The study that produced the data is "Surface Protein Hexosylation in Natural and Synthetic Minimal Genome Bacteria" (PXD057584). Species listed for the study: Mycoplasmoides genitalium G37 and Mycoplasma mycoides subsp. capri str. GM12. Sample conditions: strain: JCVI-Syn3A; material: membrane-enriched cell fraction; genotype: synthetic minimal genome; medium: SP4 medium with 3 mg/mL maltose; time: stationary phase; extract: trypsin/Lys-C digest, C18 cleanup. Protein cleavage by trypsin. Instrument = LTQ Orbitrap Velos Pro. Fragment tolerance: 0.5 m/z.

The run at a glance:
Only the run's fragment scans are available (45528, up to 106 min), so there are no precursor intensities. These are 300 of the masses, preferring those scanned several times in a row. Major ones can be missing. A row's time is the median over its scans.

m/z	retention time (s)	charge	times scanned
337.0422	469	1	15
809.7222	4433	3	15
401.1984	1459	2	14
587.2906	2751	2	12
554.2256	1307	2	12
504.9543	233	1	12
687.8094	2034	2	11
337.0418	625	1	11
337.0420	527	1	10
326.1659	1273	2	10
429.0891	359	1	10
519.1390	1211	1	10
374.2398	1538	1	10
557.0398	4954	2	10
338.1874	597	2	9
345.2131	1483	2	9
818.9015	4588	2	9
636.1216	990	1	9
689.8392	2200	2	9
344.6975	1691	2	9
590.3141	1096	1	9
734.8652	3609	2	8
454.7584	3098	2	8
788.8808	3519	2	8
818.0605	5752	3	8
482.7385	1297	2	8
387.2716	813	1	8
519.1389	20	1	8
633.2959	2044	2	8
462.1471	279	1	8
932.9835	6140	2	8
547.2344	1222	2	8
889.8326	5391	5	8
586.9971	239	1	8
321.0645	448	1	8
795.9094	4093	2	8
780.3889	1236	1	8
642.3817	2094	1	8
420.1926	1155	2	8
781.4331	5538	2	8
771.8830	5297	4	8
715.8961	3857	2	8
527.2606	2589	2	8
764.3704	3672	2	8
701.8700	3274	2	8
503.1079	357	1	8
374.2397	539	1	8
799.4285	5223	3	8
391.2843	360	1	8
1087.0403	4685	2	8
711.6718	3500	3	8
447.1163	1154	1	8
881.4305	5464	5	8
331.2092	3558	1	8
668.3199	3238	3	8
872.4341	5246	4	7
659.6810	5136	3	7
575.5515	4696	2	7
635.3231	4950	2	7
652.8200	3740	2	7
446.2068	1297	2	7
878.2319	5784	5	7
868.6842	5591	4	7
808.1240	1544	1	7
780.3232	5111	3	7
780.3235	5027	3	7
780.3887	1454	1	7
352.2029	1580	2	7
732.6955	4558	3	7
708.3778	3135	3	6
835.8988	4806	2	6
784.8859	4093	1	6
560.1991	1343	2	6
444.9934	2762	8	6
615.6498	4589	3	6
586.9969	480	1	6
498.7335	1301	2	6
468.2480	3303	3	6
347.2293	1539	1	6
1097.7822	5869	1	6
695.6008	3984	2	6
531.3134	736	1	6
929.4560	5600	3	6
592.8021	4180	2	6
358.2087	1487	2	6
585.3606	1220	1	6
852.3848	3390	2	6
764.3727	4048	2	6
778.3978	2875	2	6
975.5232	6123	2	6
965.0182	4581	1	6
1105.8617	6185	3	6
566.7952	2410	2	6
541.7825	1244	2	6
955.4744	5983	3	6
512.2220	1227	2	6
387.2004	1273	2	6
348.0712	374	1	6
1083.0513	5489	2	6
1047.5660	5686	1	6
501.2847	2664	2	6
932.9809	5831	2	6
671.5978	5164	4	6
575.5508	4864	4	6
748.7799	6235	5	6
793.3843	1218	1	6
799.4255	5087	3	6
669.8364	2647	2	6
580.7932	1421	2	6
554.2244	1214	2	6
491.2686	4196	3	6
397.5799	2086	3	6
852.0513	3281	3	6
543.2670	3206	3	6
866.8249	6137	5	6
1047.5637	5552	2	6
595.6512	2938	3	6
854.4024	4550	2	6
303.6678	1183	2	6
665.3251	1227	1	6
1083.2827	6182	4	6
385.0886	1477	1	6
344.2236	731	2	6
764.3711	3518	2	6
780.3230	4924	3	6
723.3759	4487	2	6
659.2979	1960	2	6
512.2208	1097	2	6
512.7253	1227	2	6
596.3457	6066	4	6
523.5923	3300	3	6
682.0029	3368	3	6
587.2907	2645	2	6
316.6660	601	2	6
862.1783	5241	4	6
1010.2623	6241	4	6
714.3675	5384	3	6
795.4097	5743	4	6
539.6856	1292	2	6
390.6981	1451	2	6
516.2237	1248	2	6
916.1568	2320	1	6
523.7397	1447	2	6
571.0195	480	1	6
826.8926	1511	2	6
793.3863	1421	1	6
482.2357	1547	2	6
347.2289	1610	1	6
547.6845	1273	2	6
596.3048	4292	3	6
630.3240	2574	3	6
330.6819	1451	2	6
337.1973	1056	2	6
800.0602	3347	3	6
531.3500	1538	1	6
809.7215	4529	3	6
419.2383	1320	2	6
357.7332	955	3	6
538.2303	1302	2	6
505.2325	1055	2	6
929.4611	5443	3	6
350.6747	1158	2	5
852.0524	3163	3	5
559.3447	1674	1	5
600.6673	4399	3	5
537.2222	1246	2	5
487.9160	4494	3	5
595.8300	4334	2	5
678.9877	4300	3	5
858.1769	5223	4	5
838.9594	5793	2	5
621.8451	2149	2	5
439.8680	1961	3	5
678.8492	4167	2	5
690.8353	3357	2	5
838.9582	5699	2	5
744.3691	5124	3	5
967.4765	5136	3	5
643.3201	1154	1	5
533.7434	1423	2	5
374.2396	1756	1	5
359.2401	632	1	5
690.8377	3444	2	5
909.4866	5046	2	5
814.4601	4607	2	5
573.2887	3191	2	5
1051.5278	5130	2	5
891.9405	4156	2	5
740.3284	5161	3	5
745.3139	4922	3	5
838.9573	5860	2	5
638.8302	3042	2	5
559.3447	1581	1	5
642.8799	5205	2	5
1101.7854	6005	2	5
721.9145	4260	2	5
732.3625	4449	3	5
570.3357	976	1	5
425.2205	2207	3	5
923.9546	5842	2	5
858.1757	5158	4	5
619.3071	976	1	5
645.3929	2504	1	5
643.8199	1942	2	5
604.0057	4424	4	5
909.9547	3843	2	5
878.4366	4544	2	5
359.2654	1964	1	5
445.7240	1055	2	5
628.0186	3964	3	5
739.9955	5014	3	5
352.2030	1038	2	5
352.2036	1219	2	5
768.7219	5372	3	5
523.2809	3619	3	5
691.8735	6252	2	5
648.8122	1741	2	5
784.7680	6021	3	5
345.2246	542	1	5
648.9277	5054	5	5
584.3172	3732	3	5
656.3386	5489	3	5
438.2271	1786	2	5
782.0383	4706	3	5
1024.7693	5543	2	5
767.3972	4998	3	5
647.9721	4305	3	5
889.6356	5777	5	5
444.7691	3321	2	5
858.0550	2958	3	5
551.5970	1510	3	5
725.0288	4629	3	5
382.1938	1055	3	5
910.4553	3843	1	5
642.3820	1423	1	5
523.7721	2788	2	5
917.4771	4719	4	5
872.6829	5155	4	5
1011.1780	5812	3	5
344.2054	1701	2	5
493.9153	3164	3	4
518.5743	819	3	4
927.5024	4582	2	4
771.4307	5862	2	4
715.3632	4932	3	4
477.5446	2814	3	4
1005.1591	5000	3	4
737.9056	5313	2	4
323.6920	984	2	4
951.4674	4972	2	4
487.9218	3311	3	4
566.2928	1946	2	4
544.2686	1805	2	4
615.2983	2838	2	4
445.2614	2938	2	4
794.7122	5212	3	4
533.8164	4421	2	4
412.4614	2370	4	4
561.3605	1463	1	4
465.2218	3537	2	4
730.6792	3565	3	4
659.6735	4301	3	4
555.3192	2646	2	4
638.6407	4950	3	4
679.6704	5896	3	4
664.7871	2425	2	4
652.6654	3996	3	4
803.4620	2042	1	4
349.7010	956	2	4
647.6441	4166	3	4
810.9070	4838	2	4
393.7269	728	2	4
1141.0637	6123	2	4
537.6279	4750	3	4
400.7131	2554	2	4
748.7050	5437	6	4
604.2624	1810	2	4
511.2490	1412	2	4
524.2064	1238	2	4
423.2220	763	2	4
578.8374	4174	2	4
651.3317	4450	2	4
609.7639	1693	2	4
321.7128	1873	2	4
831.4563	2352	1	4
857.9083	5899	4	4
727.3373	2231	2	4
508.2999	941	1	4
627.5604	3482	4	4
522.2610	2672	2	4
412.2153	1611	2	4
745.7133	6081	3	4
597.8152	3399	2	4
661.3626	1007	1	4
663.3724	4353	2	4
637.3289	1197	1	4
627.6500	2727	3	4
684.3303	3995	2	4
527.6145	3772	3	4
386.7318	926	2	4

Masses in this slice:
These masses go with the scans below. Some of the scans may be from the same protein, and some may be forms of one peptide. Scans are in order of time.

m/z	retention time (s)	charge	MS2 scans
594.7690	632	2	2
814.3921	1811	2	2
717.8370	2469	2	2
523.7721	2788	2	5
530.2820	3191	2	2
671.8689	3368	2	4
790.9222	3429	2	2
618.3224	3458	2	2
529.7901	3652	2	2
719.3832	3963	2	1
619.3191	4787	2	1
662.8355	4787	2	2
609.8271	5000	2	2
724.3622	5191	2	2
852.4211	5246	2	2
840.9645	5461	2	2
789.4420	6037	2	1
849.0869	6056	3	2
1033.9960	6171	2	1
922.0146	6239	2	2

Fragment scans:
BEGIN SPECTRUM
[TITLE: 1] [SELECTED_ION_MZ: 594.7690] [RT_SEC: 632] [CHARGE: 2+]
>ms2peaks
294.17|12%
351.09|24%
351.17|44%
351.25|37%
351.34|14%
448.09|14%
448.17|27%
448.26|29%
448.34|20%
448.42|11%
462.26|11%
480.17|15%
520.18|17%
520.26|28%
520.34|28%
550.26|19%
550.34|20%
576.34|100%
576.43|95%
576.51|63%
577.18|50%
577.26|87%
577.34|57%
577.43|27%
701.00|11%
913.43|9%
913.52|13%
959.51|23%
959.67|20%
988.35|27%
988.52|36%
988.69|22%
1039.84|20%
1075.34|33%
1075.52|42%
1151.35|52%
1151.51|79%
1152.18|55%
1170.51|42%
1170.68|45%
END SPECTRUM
Annotation:
351.09: y6(2+)
913.52: b8
988.52: y8
1075.52: y9
Sequences that fit:
  ISC[Carbamidomethyl]QTGHEEK: low, 55%
Protein: Transcription termination/antitermination protein NusG (nusG, A0AAE2EHJ6, Mycoplasma mycoides), if the peptide is right

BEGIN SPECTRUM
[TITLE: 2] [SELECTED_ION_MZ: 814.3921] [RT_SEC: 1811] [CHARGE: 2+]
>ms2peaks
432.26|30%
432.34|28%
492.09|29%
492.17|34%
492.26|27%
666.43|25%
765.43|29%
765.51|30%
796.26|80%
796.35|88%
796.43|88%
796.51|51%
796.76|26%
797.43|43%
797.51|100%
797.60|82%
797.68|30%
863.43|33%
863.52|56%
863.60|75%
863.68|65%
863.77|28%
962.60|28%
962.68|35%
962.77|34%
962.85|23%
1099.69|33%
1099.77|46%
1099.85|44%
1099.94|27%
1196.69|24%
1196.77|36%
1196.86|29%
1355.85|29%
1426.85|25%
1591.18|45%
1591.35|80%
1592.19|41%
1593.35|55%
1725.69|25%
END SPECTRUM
Annotation:
432.34: y4
666.43: b8
765.51: b9
863.60: y8
962.68: y9
1099.77: y10
1196.77: b13
Sequences that fit:
  ASGAGGQHVNTTDSAVR: high, 90%
Protein: Peptide chain release factor 1 (prfA, Q6MU89, Mycoplasma mycoides)

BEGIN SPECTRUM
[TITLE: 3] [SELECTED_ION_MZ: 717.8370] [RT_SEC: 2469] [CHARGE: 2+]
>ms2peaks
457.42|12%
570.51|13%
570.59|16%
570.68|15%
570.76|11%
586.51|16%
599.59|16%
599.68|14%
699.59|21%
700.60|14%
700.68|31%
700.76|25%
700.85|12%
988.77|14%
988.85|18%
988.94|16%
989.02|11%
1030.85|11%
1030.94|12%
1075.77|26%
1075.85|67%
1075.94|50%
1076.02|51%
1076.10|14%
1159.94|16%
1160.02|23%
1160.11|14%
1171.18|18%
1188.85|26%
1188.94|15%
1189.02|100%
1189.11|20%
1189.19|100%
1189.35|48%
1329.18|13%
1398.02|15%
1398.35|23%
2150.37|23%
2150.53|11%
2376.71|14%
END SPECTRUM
Annotation:
599.59: y5
700.68: y6
988.85: y8
1030.94: b9
1075.85: y9
1159.94: b10
1189.02: y10
Sequences that fit:
  FVISC[Carbamidomethyl]QTGHEEK: high, 85%
Protein: Transcription termination/antitermination protein NusG (nusG, A0AAE2EHJ6, Mycoplasma mycoides)

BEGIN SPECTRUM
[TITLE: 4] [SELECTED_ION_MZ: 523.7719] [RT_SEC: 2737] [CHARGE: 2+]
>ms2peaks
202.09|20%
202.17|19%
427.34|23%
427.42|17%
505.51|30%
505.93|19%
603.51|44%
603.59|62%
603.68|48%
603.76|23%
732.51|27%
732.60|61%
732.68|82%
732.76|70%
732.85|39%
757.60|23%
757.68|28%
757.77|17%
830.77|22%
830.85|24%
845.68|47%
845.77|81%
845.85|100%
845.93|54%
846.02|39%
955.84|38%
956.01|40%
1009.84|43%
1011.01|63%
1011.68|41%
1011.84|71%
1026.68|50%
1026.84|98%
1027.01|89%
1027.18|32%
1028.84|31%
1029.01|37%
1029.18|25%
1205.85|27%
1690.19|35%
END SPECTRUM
Annotation:
202.09: b2
427.34: b4-NH3
603.59: y5
732.68: y6
845.85: y7
Sequences that fit:
  SNLEEVVEK: high, 90%
Protein: Peptide chain release factor 1 (prfA, Q6MU89, Mycoplasma mycoides)

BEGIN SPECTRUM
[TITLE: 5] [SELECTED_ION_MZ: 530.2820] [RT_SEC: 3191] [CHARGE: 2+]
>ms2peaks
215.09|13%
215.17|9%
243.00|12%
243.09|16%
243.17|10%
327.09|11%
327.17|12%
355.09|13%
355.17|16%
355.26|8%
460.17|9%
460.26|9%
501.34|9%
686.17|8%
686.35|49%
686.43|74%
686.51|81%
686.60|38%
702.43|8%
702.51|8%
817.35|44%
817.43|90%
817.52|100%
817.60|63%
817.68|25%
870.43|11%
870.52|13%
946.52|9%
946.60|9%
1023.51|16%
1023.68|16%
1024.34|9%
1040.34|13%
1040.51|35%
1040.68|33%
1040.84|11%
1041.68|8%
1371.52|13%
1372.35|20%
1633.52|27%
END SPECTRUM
Annotation:
215.09: a2
243.09: b2
460.17: y4
702.43: y6
817.52: y7
946.52: y8
Sequences that fit:
  LEDEILEAK: moderate, 70%
Protein: Transcription termination/antitermination protein NusG (nusG, A0AAE2EHJ6, Mycoplasma mycoides), if the peptide is right

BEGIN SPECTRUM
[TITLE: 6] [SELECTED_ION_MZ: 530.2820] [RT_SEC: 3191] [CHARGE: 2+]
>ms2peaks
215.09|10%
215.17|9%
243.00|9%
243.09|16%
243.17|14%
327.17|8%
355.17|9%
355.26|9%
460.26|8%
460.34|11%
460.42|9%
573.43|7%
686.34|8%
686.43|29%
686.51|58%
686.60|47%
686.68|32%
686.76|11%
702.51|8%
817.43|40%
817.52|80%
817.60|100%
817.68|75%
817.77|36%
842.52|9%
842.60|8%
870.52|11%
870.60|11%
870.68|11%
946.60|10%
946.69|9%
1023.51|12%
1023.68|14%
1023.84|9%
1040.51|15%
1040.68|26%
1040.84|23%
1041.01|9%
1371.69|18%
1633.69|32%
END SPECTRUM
Annotation:
215.09: a2
243.09: b2
460.34: y4
573.43: y5
702.51: y6
817.60: y7
842.52: b7
946.60: y8
Sequences that fit:
  LEDEILEAK: high, 90%
Protein: Transcription termination/antitermination protein NusG (nusG, A0AAE2EHJ6, Mycoplasma mycoides)

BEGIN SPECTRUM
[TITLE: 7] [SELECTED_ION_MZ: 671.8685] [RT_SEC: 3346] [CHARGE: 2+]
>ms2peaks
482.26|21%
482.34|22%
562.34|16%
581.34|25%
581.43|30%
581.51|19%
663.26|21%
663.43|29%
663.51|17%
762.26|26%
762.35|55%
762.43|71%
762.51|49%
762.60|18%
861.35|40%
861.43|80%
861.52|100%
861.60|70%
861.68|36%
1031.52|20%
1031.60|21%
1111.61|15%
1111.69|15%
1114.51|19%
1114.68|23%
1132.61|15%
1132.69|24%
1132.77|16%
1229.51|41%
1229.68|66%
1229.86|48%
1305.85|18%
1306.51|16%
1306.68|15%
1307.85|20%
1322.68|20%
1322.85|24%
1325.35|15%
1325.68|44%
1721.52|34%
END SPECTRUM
Annotation:
482.34: b5
562.34: y5
581.43: b6
762.43: y7
861.52: y8
1031.60: y10
1111.69: b11
1114.68: y11-H2O
1132.69: y11
1229.68: y12
Sequences that fit:
  LPTGIVVTSQDGR: very high, 99%
Protein: Peptide chain release factor 1 (prfA, Q6MU89, Mycoplasma mycoides)

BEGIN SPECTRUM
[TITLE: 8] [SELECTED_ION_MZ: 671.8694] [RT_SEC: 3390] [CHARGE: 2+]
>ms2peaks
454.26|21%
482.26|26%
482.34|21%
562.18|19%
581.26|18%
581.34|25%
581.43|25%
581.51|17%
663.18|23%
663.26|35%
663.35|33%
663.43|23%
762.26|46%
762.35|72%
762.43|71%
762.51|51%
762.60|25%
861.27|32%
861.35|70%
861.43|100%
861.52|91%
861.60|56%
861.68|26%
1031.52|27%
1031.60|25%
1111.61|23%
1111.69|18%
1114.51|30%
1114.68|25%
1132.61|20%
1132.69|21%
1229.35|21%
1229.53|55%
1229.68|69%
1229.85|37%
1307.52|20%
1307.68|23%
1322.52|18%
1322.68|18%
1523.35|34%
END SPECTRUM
The same precursor as scan 7. The peaks in common include that scan's b6, b11, y5, y7, y8, y10, y11 and y12.
Annotation:
454.26: a5
482.26: b5
562.18: y5
581.34: b6
663.35: y6
762.35: y7
861.43: y8
1031.52: y10
1111.61: b11
1114.51: y11-H2O
1132.69: y11
1229.68: y12
Sequences that fit:
  LPTGIVVTSQDGR: very high, 99%
Protein: Peptide chain release factor 1 (prfA, Q6MU89, Mycoplasma mycoides)

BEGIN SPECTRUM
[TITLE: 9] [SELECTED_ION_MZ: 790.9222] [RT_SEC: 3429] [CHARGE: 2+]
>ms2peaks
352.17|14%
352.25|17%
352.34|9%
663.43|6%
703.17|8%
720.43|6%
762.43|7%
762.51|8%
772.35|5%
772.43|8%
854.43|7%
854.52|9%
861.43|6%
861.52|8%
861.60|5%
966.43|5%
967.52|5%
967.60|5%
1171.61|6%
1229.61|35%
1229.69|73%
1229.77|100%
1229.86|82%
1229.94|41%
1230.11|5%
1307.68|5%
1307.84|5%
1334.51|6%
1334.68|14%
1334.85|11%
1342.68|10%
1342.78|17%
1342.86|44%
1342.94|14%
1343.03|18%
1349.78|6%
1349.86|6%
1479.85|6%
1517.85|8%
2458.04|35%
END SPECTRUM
Against scan 8, this peptide measures about 238.11 Da heavier. Shared peaks include scan 8's y6, y7, y8 and y12. Moved by the same mass: scan 8's b5 to 720.43 (b7 here), b11 to 1349.86 (b13 here).
Annotation:
352.25: b3
663.43: y6
720.43: b7
762.51: y7
861.52: y8
1229.77: y12
1342.86: y13
1349.86: b13
1479.85: y14
Sequences that fit:
  THLPTGIVVTSQDGR: high, 90%
Protein: Peptide chain release factor 1 (prfA, Q6MU89, Mycoplasma mycoides)

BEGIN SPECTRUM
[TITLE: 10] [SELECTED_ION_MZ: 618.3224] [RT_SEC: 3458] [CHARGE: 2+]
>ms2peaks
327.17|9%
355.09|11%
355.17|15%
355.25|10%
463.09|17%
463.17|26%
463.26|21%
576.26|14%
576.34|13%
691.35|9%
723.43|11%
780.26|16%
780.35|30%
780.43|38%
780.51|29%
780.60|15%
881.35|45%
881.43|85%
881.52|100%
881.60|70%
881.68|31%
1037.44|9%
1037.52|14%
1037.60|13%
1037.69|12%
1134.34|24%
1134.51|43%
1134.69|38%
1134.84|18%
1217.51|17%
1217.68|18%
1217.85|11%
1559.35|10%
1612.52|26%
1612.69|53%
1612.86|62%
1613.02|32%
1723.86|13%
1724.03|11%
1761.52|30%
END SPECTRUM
Annotation:
327.17: a4
355.17: b4
463.17: y5
576.26: y6
723.43: y7
780.43: y8
881.52: y9
1037.52: y11
1134.51: y12
Sequences that fit:
  TPGVTGFIGSSGR: very high, 99%
Protein: Transcription termination/antitermination protein NusG (nusG, A0AAE2EHJ6, Mycoplasma mycoides)

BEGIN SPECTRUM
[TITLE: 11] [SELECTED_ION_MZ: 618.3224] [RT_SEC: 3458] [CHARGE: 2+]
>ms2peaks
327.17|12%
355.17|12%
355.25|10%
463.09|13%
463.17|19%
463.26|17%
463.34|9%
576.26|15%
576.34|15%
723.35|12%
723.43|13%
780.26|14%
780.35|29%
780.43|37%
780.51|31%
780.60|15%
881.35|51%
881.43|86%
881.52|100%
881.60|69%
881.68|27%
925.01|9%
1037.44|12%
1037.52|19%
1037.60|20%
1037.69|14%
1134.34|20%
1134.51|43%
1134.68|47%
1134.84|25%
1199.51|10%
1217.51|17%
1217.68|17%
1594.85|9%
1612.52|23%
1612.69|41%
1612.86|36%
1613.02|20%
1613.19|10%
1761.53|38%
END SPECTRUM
Same precursor as scan 10 and at about the same time. Recurring here: scan 10's b4, y5, y6, y7, y8, y9, y11 and y12.
Annotation:
327.17: a4
355.17: b4
463.17: y5
576.26: y6
723.43: y7
780.43: y8
881.52: y9
1037.60: y11
1134.68: y12
Sequences that fit:
  TPGVTGFIGSSGR: very high, 99%
Protein: Transcription termination/antitermination protein NusG (nusG, A0AAE2EHJ6, Mycoplasma mycoides)

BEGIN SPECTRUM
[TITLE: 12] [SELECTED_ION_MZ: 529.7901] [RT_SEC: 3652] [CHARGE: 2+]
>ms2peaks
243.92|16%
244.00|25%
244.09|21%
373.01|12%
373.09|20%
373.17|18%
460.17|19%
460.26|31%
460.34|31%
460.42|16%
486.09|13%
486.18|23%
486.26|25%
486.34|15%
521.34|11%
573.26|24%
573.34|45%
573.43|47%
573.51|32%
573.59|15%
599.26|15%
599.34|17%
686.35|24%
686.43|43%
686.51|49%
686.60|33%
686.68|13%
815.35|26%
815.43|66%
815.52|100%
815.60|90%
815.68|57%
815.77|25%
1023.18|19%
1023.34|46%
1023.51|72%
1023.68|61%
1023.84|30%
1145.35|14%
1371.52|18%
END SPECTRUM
Annotation:
244.00: b2
373.09: b3
460.26: y4
486.26: b4
573.43: y5
599.34: b5
686.51: y6
815.52: y7
Sequences that fit:
  DQELIELAK: very high, 99%
Protein: Peptide chain release factor 1 (prfA, Q6MU89, Mycoplasma mycoides)

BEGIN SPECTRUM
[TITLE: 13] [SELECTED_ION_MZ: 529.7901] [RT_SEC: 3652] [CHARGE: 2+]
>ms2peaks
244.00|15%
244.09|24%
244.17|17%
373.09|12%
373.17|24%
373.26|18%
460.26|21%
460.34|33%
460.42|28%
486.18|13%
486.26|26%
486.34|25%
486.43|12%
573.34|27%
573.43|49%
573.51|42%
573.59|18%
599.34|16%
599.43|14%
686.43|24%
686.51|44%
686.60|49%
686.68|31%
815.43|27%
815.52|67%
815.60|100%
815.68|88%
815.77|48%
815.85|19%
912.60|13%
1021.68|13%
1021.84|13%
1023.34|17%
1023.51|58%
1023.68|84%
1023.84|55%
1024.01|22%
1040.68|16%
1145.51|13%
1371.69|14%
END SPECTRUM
The same precursor as scan 12 and at about the same time. Recurring here: that scan's b2, b3, b4, b5, y4, y5, y6 and y7.
Annotation:
244.09: b2
373.17: b3
460.34: y4
486.26: b4
573.43: y5
599.34: b5
686.60: y6
815.60: y7
912.60: b8
Sequences that fit:
  DQELIELAK: high, 90%
Protein: Peptide chain release factor 1 (prfA, Q6MU89, Mycoplasma mycoides)

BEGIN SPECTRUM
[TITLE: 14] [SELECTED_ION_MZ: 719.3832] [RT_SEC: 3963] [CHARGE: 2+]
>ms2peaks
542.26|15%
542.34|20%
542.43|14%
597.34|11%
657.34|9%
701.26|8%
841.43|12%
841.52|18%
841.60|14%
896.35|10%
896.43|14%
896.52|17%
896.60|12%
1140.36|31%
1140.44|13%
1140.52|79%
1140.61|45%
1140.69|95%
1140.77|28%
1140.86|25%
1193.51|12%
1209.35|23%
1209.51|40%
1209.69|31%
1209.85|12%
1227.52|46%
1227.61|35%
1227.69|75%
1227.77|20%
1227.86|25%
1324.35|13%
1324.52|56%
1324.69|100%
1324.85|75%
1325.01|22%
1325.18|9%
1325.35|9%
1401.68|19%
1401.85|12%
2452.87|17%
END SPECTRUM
Annotation:
542.34: y5
597.34: b6
657.34: y6
841.52: y8
896.52: b9
1140.69: y11
1227.69: y12
1324.69: y13
Sequences that fit:
  IPSPSDAIDNAPLK: high, 90%
Protein: Elongation factor 4 (lepA, Q6MTR6, Mycoplasma mycoides)

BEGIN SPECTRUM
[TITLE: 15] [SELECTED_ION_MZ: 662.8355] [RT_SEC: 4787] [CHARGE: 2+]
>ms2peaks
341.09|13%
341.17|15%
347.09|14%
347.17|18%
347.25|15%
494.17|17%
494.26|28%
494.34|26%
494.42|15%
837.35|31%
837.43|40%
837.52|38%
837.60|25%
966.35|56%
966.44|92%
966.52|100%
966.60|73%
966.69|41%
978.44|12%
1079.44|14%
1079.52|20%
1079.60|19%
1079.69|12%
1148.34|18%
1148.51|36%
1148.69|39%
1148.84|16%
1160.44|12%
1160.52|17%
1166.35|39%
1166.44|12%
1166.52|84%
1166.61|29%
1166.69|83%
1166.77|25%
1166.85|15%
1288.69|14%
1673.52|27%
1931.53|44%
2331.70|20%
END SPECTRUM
Annotation:
341.17: b4-H2O
347.17: y3
494.26: y4
837.43: y7
966.52: y8
978.44: b9
1079.52: y9
1160.52: b11-H2O
1166.52: y10
Sequences that fit:
  SASIEDEVFSIK: very high, 99%
Protein: Transcription termination/antitermination protein NusG (nusG, A0AAE2EHJ6, Mycoplasma mycoides)

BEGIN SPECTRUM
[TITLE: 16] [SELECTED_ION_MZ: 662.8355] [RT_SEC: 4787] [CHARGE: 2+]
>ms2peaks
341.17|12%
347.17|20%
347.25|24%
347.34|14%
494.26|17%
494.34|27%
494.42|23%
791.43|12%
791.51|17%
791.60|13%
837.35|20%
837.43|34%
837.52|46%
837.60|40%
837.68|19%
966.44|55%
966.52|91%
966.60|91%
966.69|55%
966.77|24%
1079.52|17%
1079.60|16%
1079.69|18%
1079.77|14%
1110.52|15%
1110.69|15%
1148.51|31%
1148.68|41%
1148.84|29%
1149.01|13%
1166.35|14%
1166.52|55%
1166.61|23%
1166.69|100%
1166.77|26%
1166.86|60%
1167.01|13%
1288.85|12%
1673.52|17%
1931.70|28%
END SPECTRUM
The same precursor as scan 15 and at about the same time. Recurring here: scan 15's y3, y4, y7, y8, y9 and y10.
Annotation:
341.17: b4-H2O
347.25: y3
494.34: y4
837.52: y7
966.60: y8
1079.69: y9
1166.69: y10
Sequences that fit:
  SASIEDEVFSIK: very high, 99%
Protein: Transcription termination/antitermination protein NusG (nusG, A0AAE2EHJ6, Mycoplasma mycoides)

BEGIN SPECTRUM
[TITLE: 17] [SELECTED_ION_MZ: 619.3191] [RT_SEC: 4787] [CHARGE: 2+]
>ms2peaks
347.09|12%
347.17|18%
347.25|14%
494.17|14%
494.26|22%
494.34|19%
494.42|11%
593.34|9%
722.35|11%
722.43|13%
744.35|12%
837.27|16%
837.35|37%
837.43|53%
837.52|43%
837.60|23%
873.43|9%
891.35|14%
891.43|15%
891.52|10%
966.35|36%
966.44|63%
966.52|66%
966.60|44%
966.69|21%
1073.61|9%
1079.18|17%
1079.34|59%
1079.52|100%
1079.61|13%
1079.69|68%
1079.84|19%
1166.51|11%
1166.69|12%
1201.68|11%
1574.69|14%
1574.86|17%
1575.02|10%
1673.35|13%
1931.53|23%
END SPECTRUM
Compared with scan 15, this peptide measures about 87.03 Da lighter. Shared peaks include that scan's y3, y4, y7, y8, y9 and y10. Shifted by that mass: that scan's b9 to 891.43 (b8 here).
Annotation:
347.17: y3
494.26: y4
593.34: y5
722.43: y6
744.35: b7
837.43: y7
873.43: b8-H2O
891.43: b8
966.52: y8
1073.61: b10-H2O
1079.52: y9
1166.69: y10
Sequences that fit:
  ASIEDEVFSIK: very high, 99%
Protein: Transcription termination/antitermination protein NusG (nusG, A0AAE2EHJ6, Mycoplasma mycoides)

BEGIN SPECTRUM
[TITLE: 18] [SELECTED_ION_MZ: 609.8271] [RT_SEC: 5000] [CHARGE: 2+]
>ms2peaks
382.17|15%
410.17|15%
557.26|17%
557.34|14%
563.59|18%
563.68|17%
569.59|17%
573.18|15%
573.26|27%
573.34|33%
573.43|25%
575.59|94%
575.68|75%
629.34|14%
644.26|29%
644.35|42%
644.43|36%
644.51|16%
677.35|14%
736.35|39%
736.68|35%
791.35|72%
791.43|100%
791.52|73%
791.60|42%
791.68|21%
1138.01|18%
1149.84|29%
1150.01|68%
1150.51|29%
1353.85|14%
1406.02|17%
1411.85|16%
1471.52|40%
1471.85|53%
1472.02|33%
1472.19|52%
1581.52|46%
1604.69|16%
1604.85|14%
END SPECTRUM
Annotation:
410.17: b4-H2O
557.26: b5-H2O
573.34: y5
629.34: b6-NH3
644.35: y6
791.43: y7
Sequences that fit:
  EANIFAGDLLR: moderate, 75%
Protein: Peptide chain release factor 1 (prfA, Q6MU89, Mycoplasma mycoides), if the peptide is right

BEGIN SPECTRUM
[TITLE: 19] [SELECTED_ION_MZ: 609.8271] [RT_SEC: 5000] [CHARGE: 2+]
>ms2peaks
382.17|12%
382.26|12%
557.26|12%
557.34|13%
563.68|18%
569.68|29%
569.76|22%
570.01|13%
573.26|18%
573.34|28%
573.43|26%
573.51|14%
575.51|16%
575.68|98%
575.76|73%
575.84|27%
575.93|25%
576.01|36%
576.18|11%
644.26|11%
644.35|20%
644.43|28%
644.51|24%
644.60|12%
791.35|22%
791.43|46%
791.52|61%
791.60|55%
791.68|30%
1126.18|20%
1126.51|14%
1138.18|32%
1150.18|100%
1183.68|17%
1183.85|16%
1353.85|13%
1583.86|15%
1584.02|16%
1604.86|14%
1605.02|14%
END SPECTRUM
Annotation:
557.34: b5-H2O
573.34: y5
575.51: b5
644.43: y6
791.52: y7
Sequences that fit:
  EANIFAGDLLR: moderate, 65%
Protein: Peptide chain release factor 1 (prfA, Q6MU89, Mycoplasma mycoides), if the peptide is right

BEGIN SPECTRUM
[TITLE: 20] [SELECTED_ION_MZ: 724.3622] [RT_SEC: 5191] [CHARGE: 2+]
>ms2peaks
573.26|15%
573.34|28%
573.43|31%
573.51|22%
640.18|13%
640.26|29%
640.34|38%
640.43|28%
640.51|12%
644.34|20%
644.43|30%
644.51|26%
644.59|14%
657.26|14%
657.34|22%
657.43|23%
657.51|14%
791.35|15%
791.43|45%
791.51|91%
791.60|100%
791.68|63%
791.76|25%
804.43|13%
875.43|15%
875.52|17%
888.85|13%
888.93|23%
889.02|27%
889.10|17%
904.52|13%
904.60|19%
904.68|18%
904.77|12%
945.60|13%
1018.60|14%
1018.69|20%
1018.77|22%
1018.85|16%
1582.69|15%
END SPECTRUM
Annotation:
573.43: y5
640.34: b7-NH3
644.43: y6
657.43: b7
791.60: y7
804.43: b8
875.52: b9
904.60: y8
1018.77: y9
Sequences that fit:
  GGDEANIFAGDLLR: high, 90%
Protein: Peptide chain release factor 1 (prfA, Q6MU89, Mycoplasma mycoides)

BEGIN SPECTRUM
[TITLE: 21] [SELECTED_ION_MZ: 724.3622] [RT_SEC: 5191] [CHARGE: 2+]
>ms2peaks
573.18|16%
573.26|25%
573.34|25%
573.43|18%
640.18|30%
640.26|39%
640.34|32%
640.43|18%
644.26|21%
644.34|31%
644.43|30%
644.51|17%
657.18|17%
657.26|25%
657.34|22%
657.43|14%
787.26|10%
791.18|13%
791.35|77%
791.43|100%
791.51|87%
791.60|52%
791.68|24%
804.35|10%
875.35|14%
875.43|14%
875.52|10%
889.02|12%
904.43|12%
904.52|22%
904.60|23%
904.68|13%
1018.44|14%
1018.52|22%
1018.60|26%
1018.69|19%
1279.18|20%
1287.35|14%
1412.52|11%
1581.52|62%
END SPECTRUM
The same precursor as scan 20 and at about the same time. The peaks in common include scan 20's b7, b8, b9, y5, y6, y7, y8 and y9.
Annotation:
573.34: y5
640.26: b7-NH3
644.34: y6
657.26: b7
787.26: b8-NH3
791.43: y7
804.35: b8
875.43: b9
904.60: y8
1018.60: y9
Sequences that fit:
  GGDEANIFAGDLLR: high, 90%
Protein: Peptide chain release factor 1 (prfA, Q6MU89, Mycoplasma mycoides)

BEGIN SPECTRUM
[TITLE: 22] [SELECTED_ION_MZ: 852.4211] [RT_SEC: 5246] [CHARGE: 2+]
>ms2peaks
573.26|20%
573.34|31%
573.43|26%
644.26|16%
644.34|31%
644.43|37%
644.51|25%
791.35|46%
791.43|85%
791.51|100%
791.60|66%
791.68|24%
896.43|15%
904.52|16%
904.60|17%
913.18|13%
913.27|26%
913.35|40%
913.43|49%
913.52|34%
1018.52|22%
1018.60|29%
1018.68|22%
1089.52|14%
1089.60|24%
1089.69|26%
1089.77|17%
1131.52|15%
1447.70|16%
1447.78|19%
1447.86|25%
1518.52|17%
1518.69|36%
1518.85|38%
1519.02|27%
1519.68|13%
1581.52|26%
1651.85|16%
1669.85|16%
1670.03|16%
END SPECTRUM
Compared with scan 20, the neutral mass is about 256.12 Da heavier. Shared peaks include scan 20's y5, y6, y7, y8 and y9. Shifted by that mass: that scan's b7 to 913.43 (b10 here), b9 to 1131.52 (b12 here).
Annotation:
573.34: y5
644.43: y6
791.51: y7
896.43: b10-NH3
904.60: y8
913.43: b10
1018.60: y9
1089.69: y10
1131.52: b12
1447.86: y14
1518.85: y15
Sequences that fit:
  [Carbamidomethyl]-GAAGGDEANIFAGDLLR: low, 55%
  GAAGGDE[Carbamidomethyl]ANIFAGDLLR: very low, 5%
The doubt is over which residue is modified.
Protein: Peptide chain release factor 1 (prfA, Q6MU89, Mycoplasma mycoides), if the peptide is right

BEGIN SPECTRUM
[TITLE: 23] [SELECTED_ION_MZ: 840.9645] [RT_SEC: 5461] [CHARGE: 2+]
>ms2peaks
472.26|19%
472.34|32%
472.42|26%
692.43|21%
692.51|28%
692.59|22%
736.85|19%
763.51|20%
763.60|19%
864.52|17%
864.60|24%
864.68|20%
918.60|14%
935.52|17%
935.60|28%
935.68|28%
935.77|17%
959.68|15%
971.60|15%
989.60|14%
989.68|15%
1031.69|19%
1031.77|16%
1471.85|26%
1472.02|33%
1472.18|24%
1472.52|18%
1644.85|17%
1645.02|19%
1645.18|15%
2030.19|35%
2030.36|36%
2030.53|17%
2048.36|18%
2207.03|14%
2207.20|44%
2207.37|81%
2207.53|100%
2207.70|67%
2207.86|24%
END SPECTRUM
Annotation:
692.51: y6
763.51: y7
864.60: y8
918.60: b8
935.60: y9
971.60: b9-H2O
989.68: b9
1031.69: y10-NH3
Sequences that fit:
  YNLELIATAPSVVYK: moderate, 80%
Protein: Elongation factor 4 (lepA, Q6MTR6, Mycoplasma mycoides), if the peptide is right

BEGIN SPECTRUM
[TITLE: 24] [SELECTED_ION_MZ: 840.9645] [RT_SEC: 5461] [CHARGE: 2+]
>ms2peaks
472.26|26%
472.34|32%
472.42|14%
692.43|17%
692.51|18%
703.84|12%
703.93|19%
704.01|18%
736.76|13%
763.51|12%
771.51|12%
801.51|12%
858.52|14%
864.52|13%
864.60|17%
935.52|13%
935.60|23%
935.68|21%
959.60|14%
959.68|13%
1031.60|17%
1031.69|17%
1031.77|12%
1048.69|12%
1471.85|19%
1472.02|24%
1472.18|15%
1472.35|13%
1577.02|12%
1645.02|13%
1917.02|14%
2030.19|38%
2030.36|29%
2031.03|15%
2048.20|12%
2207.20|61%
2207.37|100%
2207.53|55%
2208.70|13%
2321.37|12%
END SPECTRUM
Annotation:
692.51: y6
763.51: y7
864.60: y8
935.60: y9
1031.60: y10-NH3
1048.69: y10
Sequences that fit:
  YNLELIATAPSVVYK: high, 85%
Protein: Elongation factor 4 (lepA, Q6MTR6, Mycoplasma mycoides)

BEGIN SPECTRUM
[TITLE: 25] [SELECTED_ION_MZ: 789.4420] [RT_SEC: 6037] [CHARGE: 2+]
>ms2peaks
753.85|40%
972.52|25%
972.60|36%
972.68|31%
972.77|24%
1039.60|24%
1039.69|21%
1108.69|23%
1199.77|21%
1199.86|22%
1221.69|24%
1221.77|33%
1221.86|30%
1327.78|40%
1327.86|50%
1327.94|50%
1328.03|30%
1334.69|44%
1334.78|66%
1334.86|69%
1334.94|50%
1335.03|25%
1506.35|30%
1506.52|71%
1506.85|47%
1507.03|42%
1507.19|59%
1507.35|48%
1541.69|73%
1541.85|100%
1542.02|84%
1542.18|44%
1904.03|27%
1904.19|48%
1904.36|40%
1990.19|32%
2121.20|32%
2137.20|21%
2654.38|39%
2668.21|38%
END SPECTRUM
Annotation:
972.60: y8
1108.69: b9
1199.86: y10
1221.77: b10
1327.94: y11
1334.86: b11
Sequences that fit:
  HLQQVIEEMLLPK: moderate, 80%
Protein: Peptide chain release factor 1 (prfA, Q6MU89, Mycoplasma mycoides), if the peptide is right

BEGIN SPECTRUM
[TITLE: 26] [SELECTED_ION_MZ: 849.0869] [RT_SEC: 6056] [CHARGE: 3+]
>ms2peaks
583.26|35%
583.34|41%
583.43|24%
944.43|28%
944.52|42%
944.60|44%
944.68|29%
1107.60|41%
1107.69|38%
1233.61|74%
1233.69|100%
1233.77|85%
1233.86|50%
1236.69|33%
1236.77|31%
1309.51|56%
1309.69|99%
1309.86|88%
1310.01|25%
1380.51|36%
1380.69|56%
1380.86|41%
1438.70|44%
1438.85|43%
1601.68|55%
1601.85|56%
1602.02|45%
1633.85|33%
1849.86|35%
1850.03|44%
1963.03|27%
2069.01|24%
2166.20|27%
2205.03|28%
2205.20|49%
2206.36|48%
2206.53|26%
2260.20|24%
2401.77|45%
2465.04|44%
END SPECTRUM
Annotation:
583.34: y5
944.60: b9
1107.60: b10
1236.69: b11
1309.69: y12
1438.70: y13
1601.85: y14
1850.03: b17
1963.03: b18
Sequences that fit:
  IELSDSSLVYEPETSQALGFGFR: low, 60%
Protein: Elongation factor 4 (lepA, Q6MTR6, Mycoplasma mycoides), if the peptide is right

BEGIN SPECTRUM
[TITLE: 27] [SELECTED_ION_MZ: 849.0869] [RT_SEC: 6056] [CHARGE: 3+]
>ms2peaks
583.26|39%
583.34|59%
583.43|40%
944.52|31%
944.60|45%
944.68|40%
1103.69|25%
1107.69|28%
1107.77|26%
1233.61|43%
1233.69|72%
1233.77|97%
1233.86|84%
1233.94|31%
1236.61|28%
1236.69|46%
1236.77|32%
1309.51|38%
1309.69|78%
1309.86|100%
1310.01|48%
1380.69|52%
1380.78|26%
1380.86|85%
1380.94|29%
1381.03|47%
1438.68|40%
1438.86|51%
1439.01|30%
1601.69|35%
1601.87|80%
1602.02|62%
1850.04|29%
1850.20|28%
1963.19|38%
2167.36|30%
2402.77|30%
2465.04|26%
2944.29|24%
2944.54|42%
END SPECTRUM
Annotation:
583.34: y5
944.60: b9
1103.69: b21-H2O(2+)
1107.69: b10
1236.69: b11
1309.86: y12
1438.86: y13
1601.87: y14
1850.04: b17
1963.19: b18
2167.36: b20
Sequences that fit:
  IELSDSSLVYEPETSQALGFGFR: high, 90%
Protein: Elongation factor 4 (lepA, Q6MTR6, Mycoplasma mycoides)

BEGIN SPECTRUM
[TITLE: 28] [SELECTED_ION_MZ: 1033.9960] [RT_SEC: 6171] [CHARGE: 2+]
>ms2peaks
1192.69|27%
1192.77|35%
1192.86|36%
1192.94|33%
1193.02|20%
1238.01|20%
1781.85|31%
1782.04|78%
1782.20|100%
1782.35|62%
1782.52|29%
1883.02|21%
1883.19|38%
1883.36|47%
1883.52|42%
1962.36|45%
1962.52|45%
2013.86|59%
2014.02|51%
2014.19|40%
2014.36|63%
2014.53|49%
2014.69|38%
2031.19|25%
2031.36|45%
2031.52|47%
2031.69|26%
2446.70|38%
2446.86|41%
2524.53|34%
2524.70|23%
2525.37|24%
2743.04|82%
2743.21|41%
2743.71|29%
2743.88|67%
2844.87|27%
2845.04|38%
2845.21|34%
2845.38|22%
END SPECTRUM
Annotation:
1192.86: y10
1782.20: y15
1883.36: y16
Sequences that fit:
  IATPSEYIGDLMNLC[Carbamidomethyl]QNK: low, 60%
Protein: Elongation factor 4 (lepA, Q6MTR6, Mycoplasma mycoides), if the peptide is right

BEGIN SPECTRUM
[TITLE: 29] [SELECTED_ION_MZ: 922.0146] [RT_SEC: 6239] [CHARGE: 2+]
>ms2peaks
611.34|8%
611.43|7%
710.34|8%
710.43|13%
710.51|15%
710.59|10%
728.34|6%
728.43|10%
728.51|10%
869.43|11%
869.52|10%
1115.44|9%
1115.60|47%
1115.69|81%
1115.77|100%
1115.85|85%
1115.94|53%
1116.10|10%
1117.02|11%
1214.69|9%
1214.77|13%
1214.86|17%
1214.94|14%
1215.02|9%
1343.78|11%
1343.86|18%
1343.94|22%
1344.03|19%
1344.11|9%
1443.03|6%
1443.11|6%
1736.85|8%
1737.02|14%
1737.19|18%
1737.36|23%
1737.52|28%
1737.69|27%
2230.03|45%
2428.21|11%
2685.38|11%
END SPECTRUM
Annotation:
611.34: b6-H2O
710.51: b7-H2O
728.43: b7
1115.77: y10
1214.86: y11
1343.94: y12
1443.11: y13
Sequences that fit:
  EIGTVEVPQEAFVAILK: high, 90%
Protein: Elongation factor 4 (lepA, Q6MTR6, Mycoplasma mycoides)

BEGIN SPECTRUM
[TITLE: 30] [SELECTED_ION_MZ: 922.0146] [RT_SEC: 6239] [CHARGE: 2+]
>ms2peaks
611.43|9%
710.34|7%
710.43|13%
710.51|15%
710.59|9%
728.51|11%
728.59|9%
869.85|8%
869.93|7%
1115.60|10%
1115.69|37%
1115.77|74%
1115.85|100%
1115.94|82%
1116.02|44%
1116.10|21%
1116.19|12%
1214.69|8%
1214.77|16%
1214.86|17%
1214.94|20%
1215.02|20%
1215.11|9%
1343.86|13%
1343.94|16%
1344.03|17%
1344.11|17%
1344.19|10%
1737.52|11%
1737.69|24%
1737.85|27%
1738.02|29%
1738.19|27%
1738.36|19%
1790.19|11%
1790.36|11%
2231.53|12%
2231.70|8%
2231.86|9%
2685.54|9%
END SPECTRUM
The same precursor as scan 29 and at about the same time. Recurring here: that scan's b7, y10, y11 and y12.
Annotation:
611.43: b6-H2O
710.51: b7-H2O
728.51: b7
1115.85: y10
1214.94: y11
1344.11: y12
Sequences that fit:
  EIGTVEVPQEAFVAILK: low, 60%
Protein: Elongation factor 4 (lepA, Q6MTR6, Mycoplasma mycoides), if the peptide is right

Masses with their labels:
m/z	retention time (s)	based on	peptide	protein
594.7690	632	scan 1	ISC[Carbamidomethyl]QTGHEEK (uncertain)	nusG, if the peptide is right
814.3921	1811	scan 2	ASGAGGQHVNTTDSAVR	prfA
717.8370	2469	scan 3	FVISC[Carbamidomethyl]QTGHEEK	nusG
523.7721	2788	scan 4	SNLEEVVEK	prfA
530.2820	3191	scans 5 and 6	LEDEILEAK	nusG
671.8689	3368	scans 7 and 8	LPTGIVVTSQDGR	prfA
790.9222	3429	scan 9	THLPTGIVVTSQDGR	prfA
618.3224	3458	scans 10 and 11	TPGVTGFIGSSGR	nusG
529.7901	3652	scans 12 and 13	DQELIELAK	prfA
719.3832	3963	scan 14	IPSPSDAIDNAPLK	lepA
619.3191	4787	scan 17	ASIEDEVFSIK	nusG
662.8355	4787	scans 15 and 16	SASIEDEVFSIK	nusG
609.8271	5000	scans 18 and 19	EANIFAGDLLR (uncertain)	prfA, if the peptide is right
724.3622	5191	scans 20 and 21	GGDEANIFAGDLLR	prfA
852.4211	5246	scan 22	[Carbamidomethyl]-GAAGGDEANIFAGDLLR (uncertain)	prfA, if the peptide is right
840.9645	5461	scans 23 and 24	YNLELIATAPSVVYK	lepA
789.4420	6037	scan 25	HLQQVIEEMLLPK (uncertain)	prfA, if the peptide is right
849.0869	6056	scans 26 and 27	IELSDSSLVYEPETSQALGFGFR	lepA
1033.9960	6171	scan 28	IATPSEYIGDLMNLC[Carbamidomethyl]QNK (uncertain)	lepA, if the peptide is right
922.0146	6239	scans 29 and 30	EIGTVEVPQEAFVAILK	lepA

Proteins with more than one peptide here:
- Scans 2, 4, 7, 8, 9, 12, 13, 20 and 21: 6 peptides of Peptide chain release factor 1 (prfA, Q6MU89, Mycoplasma mycoides). These scans cover residues 43-51, 74-82, 123-136, 231-247 and 249-263 of its 364 residues. Scans 18, 19, 22 and 25 may belong here too.
- Scans 3, 6, 10, 11, 15, 16 and 17: 5 peptides of Transcription termination/antitermination protein NusG (nusG, A0AAE2EHJ6, Mycoplasma mycoides). These scans cover residues 9-17, 21-32, 43-54 and 94-106 of its 213 residues. Scans 1 and 5 may belong here too.
- Scans 14, 24, 27 and 29: 4 peptides of Elongation factor 4 (lepA, Q6MTR6, Mycoplasma mycoides). These scans cover residues 182-195, 320-342, 362-376 and 581-597 of its 600 residues. Scans 23, 26, 28 and 30 may belong here too.